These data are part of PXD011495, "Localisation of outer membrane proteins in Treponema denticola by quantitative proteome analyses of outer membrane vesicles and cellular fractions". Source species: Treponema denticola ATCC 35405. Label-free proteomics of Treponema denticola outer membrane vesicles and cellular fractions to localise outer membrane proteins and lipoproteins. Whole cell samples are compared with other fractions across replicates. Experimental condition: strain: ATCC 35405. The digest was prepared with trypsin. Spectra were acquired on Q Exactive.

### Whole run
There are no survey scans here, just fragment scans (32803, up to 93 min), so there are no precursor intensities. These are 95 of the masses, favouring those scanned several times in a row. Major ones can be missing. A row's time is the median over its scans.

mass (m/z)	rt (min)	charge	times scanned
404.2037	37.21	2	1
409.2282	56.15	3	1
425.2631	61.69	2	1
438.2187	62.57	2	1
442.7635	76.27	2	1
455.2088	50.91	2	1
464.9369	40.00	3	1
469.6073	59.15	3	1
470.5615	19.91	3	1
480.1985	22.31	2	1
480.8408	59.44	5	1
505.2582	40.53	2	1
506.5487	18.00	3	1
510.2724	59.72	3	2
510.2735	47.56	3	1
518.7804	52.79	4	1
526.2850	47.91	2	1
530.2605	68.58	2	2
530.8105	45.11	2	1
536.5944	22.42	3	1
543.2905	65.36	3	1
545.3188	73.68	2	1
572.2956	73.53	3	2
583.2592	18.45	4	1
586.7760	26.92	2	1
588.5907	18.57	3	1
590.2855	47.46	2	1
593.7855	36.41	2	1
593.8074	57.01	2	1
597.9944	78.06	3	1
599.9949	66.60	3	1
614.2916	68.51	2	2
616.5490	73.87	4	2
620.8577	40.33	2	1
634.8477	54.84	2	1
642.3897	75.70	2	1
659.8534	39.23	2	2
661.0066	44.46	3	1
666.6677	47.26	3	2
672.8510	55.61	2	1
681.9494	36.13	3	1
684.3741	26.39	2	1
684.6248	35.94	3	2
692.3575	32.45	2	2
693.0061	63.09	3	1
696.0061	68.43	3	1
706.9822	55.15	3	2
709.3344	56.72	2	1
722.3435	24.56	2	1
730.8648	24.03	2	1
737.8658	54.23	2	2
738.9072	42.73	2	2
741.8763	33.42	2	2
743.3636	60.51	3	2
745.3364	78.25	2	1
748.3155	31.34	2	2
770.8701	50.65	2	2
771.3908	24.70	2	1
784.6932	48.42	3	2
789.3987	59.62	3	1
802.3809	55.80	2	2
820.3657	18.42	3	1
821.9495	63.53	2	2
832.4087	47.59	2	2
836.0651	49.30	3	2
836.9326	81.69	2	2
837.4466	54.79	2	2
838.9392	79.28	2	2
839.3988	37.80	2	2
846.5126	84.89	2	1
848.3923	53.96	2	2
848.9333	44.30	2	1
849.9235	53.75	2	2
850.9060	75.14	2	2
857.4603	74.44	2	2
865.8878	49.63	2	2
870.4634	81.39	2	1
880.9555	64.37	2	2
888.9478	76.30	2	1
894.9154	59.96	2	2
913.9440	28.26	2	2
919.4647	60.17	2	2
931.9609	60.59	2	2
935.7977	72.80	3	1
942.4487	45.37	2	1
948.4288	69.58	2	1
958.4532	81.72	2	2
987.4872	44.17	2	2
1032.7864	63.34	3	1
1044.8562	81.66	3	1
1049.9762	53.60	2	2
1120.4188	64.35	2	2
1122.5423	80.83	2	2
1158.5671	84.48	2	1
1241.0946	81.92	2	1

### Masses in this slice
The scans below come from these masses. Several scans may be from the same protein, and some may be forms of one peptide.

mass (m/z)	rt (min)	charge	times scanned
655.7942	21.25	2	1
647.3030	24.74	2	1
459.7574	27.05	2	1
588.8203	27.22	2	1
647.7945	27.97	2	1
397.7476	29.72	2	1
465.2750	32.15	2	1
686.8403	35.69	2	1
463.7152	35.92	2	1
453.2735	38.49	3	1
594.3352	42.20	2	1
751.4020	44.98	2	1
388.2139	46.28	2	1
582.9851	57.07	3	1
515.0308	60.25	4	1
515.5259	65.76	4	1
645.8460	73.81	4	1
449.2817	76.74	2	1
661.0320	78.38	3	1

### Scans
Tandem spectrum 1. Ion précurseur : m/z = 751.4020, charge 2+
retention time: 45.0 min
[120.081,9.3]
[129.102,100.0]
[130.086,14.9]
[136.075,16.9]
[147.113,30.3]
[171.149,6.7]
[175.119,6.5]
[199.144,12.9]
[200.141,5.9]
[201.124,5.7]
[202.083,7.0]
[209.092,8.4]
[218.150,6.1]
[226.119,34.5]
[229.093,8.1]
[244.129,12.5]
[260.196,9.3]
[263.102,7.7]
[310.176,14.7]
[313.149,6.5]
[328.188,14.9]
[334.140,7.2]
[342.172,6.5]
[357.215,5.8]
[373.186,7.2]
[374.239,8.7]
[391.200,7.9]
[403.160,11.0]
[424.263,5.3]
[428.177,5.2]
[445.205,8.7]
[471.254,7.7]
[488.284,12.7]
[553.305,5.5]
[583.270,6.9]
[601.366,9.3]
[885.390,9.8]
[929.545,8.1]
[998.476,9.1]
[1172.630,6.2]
First choice: SNKDQTNLLNNLK (confidence 99%)
Fragment assignments:
y1-H2O	129.102
y1-NH3	130.086
y1	147.113
b2	202.083
y2	260.196
b3-NH3	313.149
y3-NH3	357.215
y3	374.239
b4-NH3	428.177
b4	445.205
y4-NH3	471.254
y4	488.284
y5	601.366
y8	929.545
y10	1172.630
Likely interfering peptide: DKFILSSQSGEYK, 2+, precursor 751.38. Ions: b2 244.129, y2 310.176, b3 391.200, y5 583.270, y8 885.390, y9 998.476

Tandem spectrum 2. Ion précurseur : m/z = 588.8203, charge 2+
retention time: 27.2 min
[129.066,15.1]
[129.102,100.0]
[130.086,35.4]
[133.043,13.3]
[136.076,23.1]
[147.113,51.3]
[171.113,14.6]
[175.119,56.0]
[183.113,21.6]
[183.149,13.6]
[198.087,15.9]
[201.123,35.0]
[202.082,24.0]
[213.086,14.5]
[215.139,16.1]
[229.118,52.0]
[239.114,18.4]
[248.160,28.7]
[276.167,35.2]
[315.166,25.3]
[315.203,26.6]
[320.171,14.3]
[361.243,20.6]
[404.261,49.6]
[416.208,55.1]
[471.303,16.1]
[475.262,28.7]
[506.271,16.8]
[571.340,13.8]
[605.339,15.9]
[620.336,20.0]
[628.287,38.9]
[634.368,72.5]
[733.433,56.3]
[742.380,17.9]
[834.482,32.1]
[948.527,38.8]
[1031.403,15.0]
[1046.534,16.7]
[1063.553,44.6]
First choice: IDNTVYRPAK (confidence 99%)
Fragment assignments:
y1-H2O	129.102
y1-NH3	130.086
Y immonium	136.076
y1	147.113
a2	201.123
b2	229.118
a3	315.166
y3	315.203
int YR	320.171
y4	471.303
y5	634.368
y6	733.433
y7	834.482
y8	948.527
y9-NH3	1046.534
y9	1063.553
Likely interfering peptide: RVC(+57.02)PDC(+57.02)GGELTDTRK, 3+, precursor 588.61. Ions: y3 404.261, b3 416.208, y5 620.336, b5 628.287, b9 1031.403

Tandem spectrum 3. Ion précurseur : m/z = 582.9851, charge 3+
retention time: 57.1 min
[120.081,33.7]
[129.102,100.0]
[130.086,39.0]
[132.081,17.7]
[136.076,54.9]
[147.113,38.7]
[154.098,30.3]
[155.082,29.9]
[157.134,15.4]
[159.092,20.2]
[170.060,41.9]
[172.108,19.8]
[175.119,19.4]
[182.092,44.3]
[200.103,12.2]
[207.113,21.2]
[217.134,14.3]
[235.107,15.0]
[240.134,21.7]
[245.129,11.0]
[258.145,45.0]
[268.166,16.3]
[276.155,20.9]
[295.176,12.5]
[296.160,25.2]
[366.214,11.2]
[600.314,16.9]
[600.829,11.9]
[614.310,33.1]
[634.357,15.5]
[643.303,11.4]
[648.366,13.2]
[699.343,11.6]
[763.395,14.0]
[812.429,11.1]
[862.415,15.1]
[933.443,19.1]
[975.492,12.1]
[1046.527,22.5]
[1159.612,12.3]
First choice: QAIAYAIDRNELIEK (confidence 90%)
Fragment assignments:
y1-H2O	129.102
y1-NH3	130.086
Y immonium	136.076
y1	147.113
a2	172.108
b2-H2O	182.092
b2	200.103
int AY-CO	207.113
int AY	235.107
y2-H2O	258.145
y2	276.155
b3-H2O	295.176
b3-NH3	296.160
b4-H2O	366.214
b6-H2O	600.314
y10 2+	600.829
b11-H2O 2+	614.310

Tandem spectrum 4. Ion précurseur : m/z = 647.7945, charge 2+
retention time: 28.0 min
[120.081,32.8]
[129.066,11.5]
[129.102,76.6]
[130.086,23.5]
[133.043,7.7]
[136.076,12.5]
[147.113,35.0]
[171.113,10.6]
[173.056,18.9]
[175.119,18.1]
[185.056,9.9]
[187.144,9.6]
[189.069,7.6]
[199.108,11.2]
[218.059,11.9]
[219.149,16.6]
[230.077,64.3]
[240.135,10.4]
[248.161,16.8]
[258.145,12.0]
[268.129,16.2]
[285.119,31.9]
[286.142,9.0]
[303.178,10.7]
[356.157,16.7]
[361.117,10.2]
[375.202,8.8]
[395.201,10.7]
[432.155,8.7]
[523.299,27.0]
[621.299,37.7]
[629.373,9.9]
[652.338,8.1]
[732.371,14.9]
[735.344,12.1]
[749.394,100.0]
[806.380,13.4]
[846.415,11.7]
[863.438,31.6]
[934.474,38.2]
First choice: N(+0.98)GGMANPEGYRK (confidence 98%)
Fragment assignments:
y1-H2O	129.102
y1-NH3	130.086
Y immonium	136.076
y1	147.113
b2	173.056
int GM	189.069
b3	230.077
b4	361.117
y6 2+	375.202
b5	432.155
y4	523.299
y5	652.338
y6-NH3	732.371
y6	749.394
y7-NH3	846.415
y7	863.438
y8	934.474

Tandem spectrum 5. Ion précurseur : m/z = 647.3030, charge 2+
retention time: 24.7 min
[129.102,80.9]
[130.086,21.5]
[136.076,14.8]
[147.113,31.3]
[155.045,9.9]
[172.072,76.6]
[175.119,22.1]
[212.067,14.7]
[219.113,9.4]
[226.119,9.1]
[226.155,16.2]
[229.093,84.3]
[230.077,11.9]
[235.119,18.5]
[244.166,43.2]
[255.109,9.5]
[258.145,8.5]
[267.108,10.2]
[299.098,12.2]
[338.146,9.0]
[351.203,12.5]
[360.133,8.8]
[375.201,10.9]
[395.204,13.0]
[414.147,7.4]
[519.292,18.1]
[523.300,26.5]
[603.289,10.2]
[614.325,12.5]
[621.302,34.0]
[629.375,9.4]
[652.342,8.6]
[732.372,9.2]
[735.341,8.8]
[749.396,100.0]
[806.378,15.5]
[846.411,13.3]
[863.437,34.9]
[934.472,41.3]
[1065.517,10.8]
Compared with scan 4, this peptide measures about 0.98 Da lighter. The peaks in common include that scan's y1, y4, y5, y6, y6 2+, y7 and y8. Moved by the same mass: scan 4's b2 to 172.072, b3 to 229.093, b4 to 360.133.
First choice: NGGMANPEGYRK (confidence 99%)
Fragment assignments:
y1-H2O	129.102
y1-NH3	130.086
Y immonium	136.076
y1	147.113
b2-NH3	155.045
b2	172.072
b3-NH3	212.067
b3	229.093
b4	360.133
y6 2+	375.201
b5-NH3	414.147
y4	523.300
int PEGYR	603.289
y5	652.342
y6-NH3	732.372
y6	749.396
y7-NH3	846.411
y7	863.437
y8	934.472
y9	1065.517

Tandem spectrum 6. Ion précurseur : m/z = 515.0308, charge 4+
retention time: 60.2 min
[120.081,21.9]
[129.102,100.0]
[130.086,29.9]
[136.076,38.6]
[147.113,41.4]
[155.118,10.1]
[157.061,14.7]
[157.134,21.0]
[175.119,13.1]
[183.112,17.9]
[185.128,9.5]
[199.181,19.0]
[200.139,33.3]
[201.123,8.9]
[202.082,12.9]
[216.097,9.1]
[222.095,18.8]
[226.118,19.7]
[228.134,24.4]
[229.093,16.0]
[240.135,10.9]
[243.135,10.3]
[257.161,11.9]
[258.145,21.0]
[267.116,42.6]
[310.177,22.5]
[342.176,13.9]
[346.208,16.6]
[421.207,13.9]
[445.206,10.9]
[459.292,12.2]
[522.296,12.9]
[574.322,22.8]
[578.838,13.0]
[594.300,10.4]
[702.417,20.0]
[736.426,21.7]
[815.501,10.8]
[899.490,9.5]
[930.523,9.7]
Compared with scan 1, the neutral mass is about 555.30 Da heavier. Recurring here: that scan's b2, b4 and y1. Shifted by that mass: that scan's y2 to 815.501 (y7 here).
First choice: SNKDQTNLLNNLKDIAQK (confidence 99%)
Fragment assignments:
y1-H2O	129.102
y1-NH3	130.086
y1	147.113
b2	202.082
y2-H2O	257.161
y2-NH3	258.145
int LNN	342.176
y3	346.208
b4	445.206
y4	459.292
y9 2+	522.296
y5	574.322
y10 2+	578.838
y6	702.417
y7	815.501

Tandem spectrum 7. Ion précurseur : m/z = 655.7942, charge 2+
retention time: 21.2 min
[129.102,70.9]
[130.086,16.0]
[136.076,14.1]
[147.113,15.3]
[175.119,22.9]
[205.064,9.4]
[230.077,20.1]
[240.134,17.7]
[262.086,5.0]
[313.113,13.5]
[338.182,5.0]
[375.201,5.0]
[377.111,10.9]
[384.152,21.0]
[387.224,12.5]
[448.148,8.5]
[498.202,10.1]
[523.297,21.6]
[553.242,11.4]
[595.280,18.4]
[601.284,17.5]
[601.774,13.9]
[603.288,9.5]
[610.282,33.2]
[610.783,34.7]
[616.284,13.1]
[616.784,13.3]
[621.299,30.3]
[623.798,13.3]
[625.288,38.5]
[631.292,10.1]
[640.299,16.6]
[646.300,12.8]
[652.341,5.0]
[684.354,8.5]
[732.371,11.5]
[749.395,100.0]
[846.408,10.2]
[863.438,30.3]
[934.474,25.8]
Against scan 4, the neutral mass is about 16.00 Da heavier. Shared peaks include scan 4's b3, y1, y4, y5, y6, y6 2+, y7 and y8. Moved by the same mass: that scan's b4 to 377.111, b5 to 448.148.
First choice: N(+0.98)GGM(+15.99)ANPEGYRK (confidence 95%)
Fragment assignments:
y1-H2O	129.102
y1-NH3	130.086
Y immonium	136.076
y1	147.113
b3	230.077
int GGM(+15.99)	262.086
b4-CH4SO	313.113
y6 2+	375.201
b4	377.111
b5-CH4SO	384.152
b5	448.148
y4	523.297
int PEGYR	603.288
precursor-CH4SO 2+	623.798
y5	652.341
y6-NH3	732.371
y6	749.395
y7-NH3	846.408
y7	863.438
y8	934.474

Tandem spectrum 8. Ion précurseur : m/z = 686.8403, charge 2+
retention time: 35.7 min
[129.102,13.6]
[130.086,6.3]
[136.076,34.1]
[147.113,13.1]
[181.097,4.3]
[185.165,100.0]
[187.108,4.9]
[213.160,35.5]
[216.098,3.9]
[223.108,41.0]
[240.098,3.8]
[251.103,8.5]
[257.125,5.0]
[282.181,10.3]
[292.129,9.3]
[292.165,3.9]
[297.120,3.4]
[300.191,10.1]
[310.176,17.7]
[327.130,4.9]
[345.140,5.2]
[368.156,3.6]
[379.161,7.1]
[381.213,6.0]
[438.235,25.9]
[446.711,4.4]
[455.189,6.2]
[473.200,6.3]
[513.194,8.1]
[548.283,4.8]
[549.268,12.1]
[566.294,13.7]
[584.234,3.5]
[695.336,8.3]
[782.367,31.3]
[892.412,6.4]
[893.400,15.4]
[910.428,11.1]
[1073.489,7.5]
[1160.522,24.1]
First choice: LVSYQSEQGAYK (confidence 99%)
Fragment assignments:
y1-H2O	129.102
y1-NH3	130.086
Y immonium	136.076
y1	147.113
a2	185.165
int VS	187.108
b2	213.160
int QS	216.098
int SY-CO	223.108
int SY	251.103
int QGA	257.125
b3-H2O	282.181
int YQ	292.129
y2-H2O	292.165
b3	300.191
y2	310.176
int QSE-H2O	327.130
int QSE	345.140
int SYQ	379.161
y3	381.213
y4	438.235
y8-H2O 2+	446.711
int QSEQ	473.200
y5-NH3	549.268
y5	566.294
y6	695.336
y7	782.367
y8-H2O	892.412
y8-NH3	893.400
y8	910.428
y9	1073.489
y10	1160.522

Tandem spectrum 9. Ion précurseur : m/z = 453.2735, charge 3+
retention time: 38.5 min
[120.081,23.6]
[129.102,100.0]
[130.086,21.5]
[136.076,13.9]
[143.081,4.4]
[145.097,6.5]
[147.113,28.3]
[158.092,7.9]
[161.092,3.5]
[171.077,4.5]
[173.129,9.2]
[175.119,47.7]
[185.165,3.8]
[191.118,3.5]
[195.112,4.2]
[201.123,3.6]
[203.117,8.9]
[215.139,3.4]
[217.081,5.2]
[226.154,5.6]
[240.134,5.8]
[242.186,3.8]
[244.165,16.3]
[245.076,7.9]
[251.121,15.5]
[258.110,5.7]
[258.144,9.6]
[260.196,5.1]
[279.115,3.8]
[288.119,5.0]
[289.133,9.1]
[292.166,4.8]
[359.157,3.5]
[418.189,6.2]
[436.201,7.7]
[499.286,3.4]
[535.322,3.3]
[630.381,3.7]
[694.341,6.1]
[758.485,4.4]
First choice: KTADAIKEQILK (confidence 90%)
Fragment assignments:
y1-H2O	129.102
y1-NH3	130.086
y1	147.113
y2-H2O	242.186
y2	260.196
y5	630.381
y6	758.485

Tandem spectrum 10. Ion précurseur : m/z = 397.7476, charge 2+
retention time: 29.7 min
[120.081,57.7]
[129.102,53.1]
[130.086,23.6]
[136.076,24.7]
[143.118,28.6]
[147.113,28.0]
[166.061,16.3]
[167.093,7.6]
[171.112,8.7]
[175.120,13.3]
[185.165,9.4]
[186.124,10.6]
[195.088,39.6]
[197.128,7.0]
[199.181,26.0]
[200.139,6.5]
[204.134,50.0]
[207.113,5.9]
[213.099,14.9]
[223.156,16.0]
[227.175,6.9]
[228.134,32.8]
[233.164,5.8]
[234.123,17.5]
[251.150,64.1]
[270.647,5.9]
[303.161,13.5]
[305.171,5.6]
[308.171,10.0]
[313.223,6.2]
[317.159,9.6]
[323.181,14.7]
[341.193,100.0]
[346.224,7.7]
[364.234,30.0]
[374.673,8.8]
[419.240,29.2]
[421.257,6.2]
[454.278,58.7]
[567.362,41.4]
First choice: GGLILHGK (confidence 95%)
Fragment assignments:
y1-H2O	129.102
y1-NH3	130.086
y1	147.113
y2-H2O	186.124
a3	200.139
y2	204.134
b3	228.134
int LHG	308.171
y3-H2O	323.181
y3	341.193
int ILH	364.234
int ILHG	421.257
y4	454.278
y5	567.362

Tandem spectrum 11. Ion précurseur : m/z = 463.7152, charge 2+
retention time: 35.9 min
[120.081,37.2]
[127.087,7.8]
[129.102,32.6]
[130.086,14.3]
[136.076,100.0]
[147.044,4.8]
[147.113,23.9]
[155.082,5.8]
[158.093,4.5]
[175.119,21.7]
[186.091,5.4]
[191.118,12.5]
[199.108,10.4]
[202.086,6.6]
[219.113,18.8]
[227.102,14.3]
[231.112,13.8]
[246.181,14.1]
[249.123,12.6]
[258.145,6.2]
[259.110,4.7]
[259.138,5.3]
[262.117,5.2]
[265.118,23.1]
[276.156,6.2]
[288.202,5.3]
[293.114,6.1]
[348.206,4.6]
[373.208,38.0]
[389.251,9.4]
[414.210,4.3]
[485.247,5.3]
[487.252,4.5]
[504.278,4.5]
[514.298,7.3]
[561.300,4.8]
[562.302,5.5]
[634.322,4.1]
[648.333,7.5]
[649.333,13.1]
First choice: YEFNPEK (confidence 99%)
Fragment assignments:
F immonium	120.081
y1-H2O	129.102
y1-NH3	130.086
Y immonium	136.076
y1	147.113
int PE-CO	199.108
int PE	227.102
y2-H2O	258.145
int FN	262.117
a2	265.118
y2	276.156
b2	293.114
y3	373.208
y4	487.252
y5	634.322
Likely interfering peptide: EFSGDLTR, 2+, precursor 462.72. Ions: y1 175.119, y3 389.251, y4 504.278, y5 561.300, y6 648.333

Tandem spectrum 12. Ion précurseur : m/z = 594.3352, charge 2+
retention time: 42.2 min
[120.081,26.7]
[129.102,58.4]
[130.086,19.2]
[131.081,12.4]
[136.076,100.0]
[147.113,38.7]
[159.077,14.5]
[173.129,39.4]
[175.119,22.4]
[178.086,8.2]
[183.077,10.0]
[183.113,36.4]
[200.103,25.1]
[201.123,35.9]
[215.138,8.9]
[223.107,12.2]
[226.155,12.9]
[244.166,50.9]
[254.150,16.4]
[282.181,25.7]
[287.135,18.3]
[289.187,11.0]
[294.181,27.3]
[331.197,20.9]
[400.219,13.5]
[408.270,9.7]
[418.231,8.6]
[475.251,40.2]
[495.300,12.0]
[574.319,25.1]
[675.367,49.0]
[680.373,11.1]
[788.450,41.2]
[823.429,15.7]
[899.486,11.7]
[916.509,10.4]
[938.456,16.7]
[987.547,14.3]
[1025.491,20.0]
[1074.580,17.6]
First choice: ISAQLTVGSSPK (confidence 99%)
Fragment assignments:
y1-H2O	129.102
y1-NH3	130.086
int SA-CO	131.081
y1	147.113
int SA	159.077
a2	173.129
b2-H2O	183.113
int AQ	200.103
b2	201.123
int LT	215.138
y2-H2O	226.155
y2	244.166
b3-H2O	254.150
int SAQ	287.135
y3	331.197
b4	400.219
y4	418.231
y5	475.251
y6	574.319
y7	675.367
y8	788.450
y9-NH3	899.486
y9	916.509
y10	987.547
y11	1074.580

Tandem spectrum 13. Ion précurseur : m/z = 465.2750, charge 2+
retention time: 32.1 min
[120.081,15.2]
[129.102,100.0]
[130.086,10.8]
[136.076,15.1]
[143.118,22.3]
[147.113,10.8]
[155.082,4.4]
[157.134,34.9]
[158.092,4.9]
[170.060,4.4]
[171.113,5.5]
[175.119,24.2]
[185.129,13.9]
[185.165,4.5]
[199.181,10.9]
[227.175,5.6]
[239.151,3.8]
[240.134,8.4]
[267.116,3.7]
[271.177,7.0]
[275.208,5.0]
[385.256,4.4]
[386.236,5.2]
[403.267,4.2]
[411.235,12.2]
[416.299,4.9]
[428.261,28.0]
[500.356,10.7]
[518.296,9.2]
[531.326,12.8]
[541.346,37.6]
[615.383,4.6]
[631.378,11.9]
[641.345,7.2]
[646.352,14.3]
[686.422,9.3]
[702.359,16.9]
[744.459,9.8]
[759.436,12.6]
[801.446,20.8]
First choice: KDADIVLR (confidence 90%)
Fragment assignments:
y1-NH3	158.092
y1	175.119
y2-NH3	271.177
y4	500.356
y5	615.383
y6	686.422
y7	801.446

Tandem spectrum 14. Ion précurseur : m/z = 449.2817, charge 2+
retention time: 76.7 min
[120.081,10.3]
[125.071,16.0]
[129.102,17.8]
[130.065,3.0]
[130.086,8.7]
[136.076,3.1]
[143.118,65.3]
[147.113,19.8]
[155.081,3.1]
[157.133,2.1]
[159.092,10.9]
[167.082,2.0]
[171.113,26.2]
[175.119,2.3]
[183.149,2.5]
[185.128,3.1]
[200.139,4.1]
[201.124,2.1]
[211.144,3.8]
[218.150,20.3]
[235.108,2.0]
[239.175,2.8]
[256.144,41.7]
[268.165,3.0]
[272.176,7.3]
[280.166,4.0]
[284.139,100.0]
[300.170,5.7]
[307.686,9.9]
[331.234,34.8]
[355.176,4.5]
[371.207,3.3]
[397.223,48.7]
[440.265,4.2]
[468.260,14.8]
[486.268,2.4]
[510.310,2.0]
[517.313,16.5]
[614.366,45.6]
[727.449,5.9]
First choice: GLIPWLAK (confidence 99%)
Fragment assignments:
y1-H2O	129.102
y1-NH3	130.086
a2	143.118
y1	147.113
int LA-CO	157.133
W immonium	159.092
b2	171.113
int IP-CO	183.149
int LA	185.128
y2-H2O	200.139
y2-NH3	201.124
int IP	211.144
y2	218.150
int PW-CO	256.144
int WL-CO	272.176
int PW	284.139
int WL	300.170
y5 2+	307.686
y3	331.234
int WLA	371.207
int IPW	397.223
int PWLA	468.260
int LIPW	510.310
y4	517.313
y5	614.366
y6	727.449

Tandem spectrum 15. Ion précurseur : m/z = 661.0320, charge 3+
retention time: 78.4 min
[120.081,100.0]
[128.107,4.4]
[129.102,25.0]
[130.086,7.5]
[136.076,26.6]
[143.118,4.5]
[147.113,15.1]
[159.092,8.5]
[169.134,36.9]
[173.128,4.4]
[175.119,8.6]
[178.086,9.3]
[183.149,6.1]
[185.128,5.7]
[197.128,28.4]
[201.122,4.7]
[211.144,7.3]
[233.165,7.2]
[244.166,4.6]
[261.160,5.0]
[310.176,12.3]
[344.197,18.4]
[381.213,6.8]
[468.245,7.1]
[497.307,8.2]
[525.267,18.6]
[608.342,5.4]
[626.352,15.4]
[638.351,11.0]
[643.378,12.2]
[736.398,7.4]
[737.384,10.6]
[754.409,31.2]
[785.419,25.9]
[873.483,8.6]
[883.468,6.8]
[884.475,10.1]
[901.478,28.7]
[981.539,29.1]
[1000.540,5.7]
First choice: no peptide assigned

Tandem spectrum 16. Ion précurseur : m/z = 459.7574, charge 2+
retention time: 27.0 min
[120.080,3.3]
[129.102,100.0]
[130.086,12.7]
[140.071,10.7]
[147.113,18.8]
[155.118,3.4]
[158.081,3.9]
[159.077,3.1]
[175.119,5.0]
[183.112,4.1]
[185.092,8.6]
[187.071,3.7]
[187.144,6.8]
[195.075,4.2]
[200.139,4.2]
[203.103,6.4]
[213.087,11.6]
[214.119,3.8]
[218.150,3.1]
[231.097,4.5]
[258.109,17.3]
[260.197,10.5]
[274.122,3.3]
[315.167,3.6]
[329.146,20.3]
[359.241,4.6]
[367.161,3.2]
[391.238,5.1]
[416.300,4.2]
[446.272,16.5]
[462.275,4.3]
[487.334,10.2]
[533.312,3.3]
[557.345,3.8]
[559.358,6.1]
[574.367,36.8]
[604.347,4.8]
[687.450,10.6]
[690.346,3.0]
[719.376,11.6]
First choice: AKDAAAMLK (confidence 99%)
Fragment assignments:
y1-H2O	129.102
y1-NH3	130.086
y1	147.113
b2-NH3	183.112
b4-NH3 2+	185.092
b2	200.139
int AAA	214.119
int DAA	258.109
y2	260.197
int AAM	274.122
b3	315.167
int DAAA	329.146
y3	391.238
y4	462.275
y5	533.312
y6	604.347
y7	719.376
Likely interfering peptide: ETISALRK, 2+, precursor 459.27. Ions: b2 231.097, y3 416.300, y4 487.334, y5 574.367, y6 687.450

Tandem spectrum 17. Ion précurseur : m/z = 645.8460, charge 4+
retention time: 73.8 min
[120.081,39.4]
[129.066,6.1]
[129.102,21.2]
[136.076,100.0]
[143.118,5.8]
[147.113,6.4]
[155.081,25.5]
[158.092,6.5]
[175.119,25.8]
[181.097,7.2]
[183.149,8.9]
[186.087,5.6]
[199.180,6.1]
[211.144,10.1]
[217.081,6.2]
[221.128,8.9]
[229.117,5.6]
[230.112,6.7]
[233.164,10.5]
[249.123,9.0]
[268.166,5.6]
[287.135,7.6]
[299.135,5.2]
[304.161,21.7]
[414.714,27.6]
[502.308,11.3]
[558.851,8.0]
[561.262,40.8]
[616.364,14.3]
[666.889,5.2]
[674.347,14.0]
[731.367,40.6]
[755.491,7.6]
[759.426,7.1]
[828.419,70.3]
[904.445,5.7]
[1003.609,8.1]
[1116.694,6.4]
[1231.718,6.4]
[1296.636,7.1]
First choice: FKRPIITFIDTQGAYPGLGAEER isolated at M+1 (confidence 99%)
Fragment assignments:
F immonium	120.081
int GA	129.066
Y immonium	136.076
int PG	155.081
y1-NH3	158.092
y1	175.119
int PI-CO	183.149
int QG	186.087
int PI	211.144
int DT	217.081
int TF-CO	221.128
int ID	229.117
int TQ	230.112
int TF	249.123
int PGL	268.166
y2-NH3	287.135
y2	304.161
y8 2+	414.714
b8 2+	502.308
b9 2+	558.851
y5	561.262
b10 2+	616.364
b11 2+	666.889
y6	674.347
y7	731.367
b6	755.491
b13 2+	759.426
y8	828.419
b8	1003.609
b9	1116.694
b10	1231.718

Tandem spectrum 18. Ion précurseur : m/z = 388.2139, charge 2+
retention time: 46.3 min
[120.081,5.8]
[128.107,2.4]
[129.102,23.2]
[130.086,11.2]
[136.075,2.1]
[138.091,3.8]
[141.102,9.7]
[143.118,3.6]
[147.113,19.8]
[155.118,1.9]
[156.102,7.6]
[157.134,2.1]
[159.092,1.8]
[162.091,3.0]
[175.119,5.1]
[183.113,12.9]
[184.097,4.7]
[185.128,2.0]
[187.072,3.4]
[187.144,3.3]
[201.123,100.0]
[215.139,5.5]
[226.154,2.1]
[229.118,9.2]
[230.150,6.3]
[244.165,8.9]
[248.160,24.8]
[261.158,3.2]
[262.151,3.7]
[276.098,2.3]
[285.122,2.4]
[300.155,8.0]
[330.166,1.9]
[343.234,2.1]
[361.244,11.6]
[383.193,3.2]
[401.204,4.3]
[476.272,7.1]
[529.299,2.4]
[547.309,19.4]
First choice: DLADLTK (confidence 99%)
Fragment assignments:
y1-H2O	129.102
y1-NH3	130.086
y1	147.113
int LA-CO	157.134
int LA	185.128
int AD	187.072
int LT-CO	187.144
a2	201.123
int LT	215.139
b2	229.118
y2-H2O	230.150
y2	248.160
b3	300.155
int DLT	330.166
y3-H2O	343.234
y3	361.244
int ADLT	401.204
y4	476.272
y5-H2O	529.299
y5	547.309

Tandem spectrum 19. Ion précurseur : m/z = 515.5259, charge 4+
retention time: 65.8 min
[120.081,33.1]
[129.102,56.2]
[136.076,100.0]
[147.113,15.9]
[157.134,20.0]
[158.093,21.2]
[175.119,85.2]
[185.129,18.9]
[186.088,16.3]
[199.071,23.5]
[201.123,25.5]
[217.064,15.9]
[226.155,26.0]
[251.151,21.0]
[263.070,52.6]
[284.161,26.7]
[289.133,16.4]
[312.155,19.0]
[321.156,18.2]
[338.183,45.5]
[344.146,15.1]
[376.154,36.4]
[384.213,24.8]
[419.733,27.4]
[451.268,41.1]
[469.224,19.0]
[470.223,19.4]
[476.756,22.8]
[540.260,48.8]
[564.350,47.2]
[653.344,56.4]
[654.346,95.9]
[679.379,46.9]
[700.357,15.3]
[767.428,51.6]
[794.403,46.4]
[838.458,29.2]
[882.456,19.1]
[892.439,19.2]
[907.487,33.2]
First choice: KPHLAGYANAQLDDLLYR isolated at M+1 (confidence 99%)
Fragment assignments:
Y immonium	136.076
int LA-CO	157.134
y1-NH3	158.093
y1	175.119
int LA	185.129
int AN	186.088
b2	226.155
int HL	251.151
y2-NH3	321.156
y2	338.183
int LDD	344.146
b7 2+	384.213
b8 2+	419.733
y3	451.268
b9 2+	476.756
y4	564.350
y5	679.379
b7	767.428
y6	794.403
b8	838.458
y7	907.487

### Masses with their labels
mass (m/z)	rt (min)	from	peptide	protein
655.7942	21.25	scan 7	N(+0.98)GGM(+15.99)ANPEGYRK	accA
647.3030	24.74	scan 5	NGGMANPEGYRK	accA
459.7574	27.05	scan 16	AKDAAAMLK	accA
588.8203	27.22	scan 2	IDNTVYRPAK	Peptide ABC transporter, periplasmic peptide-binding protein, putative (Q73JE6)
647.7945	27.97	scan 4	N(+0.98)GGMANPEGYRK	accA
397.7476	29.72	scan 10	GGLILHGK	Peptide ABC transporter, periplasmic peptide-binding protein, putative (Q73JE6)
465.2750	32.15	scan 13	KDADIVLR	Peptide ABC transporter, periplasmic peptide-binding protein, putative (Q73JE6)
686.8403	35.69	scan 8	LVSYQSEQGAYK	Peptide ABC transporter, periplasmic peptide-binding protein, putative (Q73JE6)
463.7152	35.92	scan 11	YEFNPEK	Peptide ABC transporter, periplasmic peptide-binding protein, putative (Q73JE6)
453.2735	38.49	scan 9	KTADAIKEQILK	accA
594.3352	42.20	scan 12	ISAQLTVGSSPK	Peptide ABC transporter, periplasmic peptide-binding protein, putative (Q73JE6)
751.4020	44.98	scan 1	SNKDQTNLLNNLK	accA
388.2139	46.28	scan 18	DLADLTK	accA
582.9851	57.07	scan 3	QAIAYAIDRNELIEK	Peptide ABC transporter, periplasmic peptide-binding protein, putative (Q73JE6)
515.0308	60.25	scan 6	SNKDQTNLLNNLKDIAQK	accA
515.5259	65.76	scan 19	KPHLAGYANAQLDDLLYR isolated at M+1	Peptide ABC transporter, periplasmic peptide-binding protein, putative (Q73JE6)
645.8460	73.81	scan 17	FKRPIITFIDTQGAYPGLGAEER isolated at M+1	accA
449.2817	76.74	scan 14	GLIPWLAK	Peptide ABC transporter, periplasmic peptide-binding protein, putative (Q73JE6)
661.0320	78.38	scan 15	unassigned	-

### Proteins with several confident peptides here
- Scans 1, 4, 5, 6, 7, 9, 16, 17 and 18: 7 peptides of Acetyl-coenzyme A carboxylase carboxyl transferase subunit alpha (accA, Q73Q55). These scans cover residues 2-19, 115-126, 137-159, 228-236 and 265-283 of its 305 residues.
- Scans 2, 3, 8, 10, 11, 12, 13, 14 and 19: 9 peptides of Peptide ABC transporter, periplasmic peptide-binding protein, putative (TDE_2629, Q73JE6). These scans cover residues 37-44, 82-89, 136-143, 205-216, 299-313, 341-347, 357-368, 433-450 and 484-493 of its 517 residues.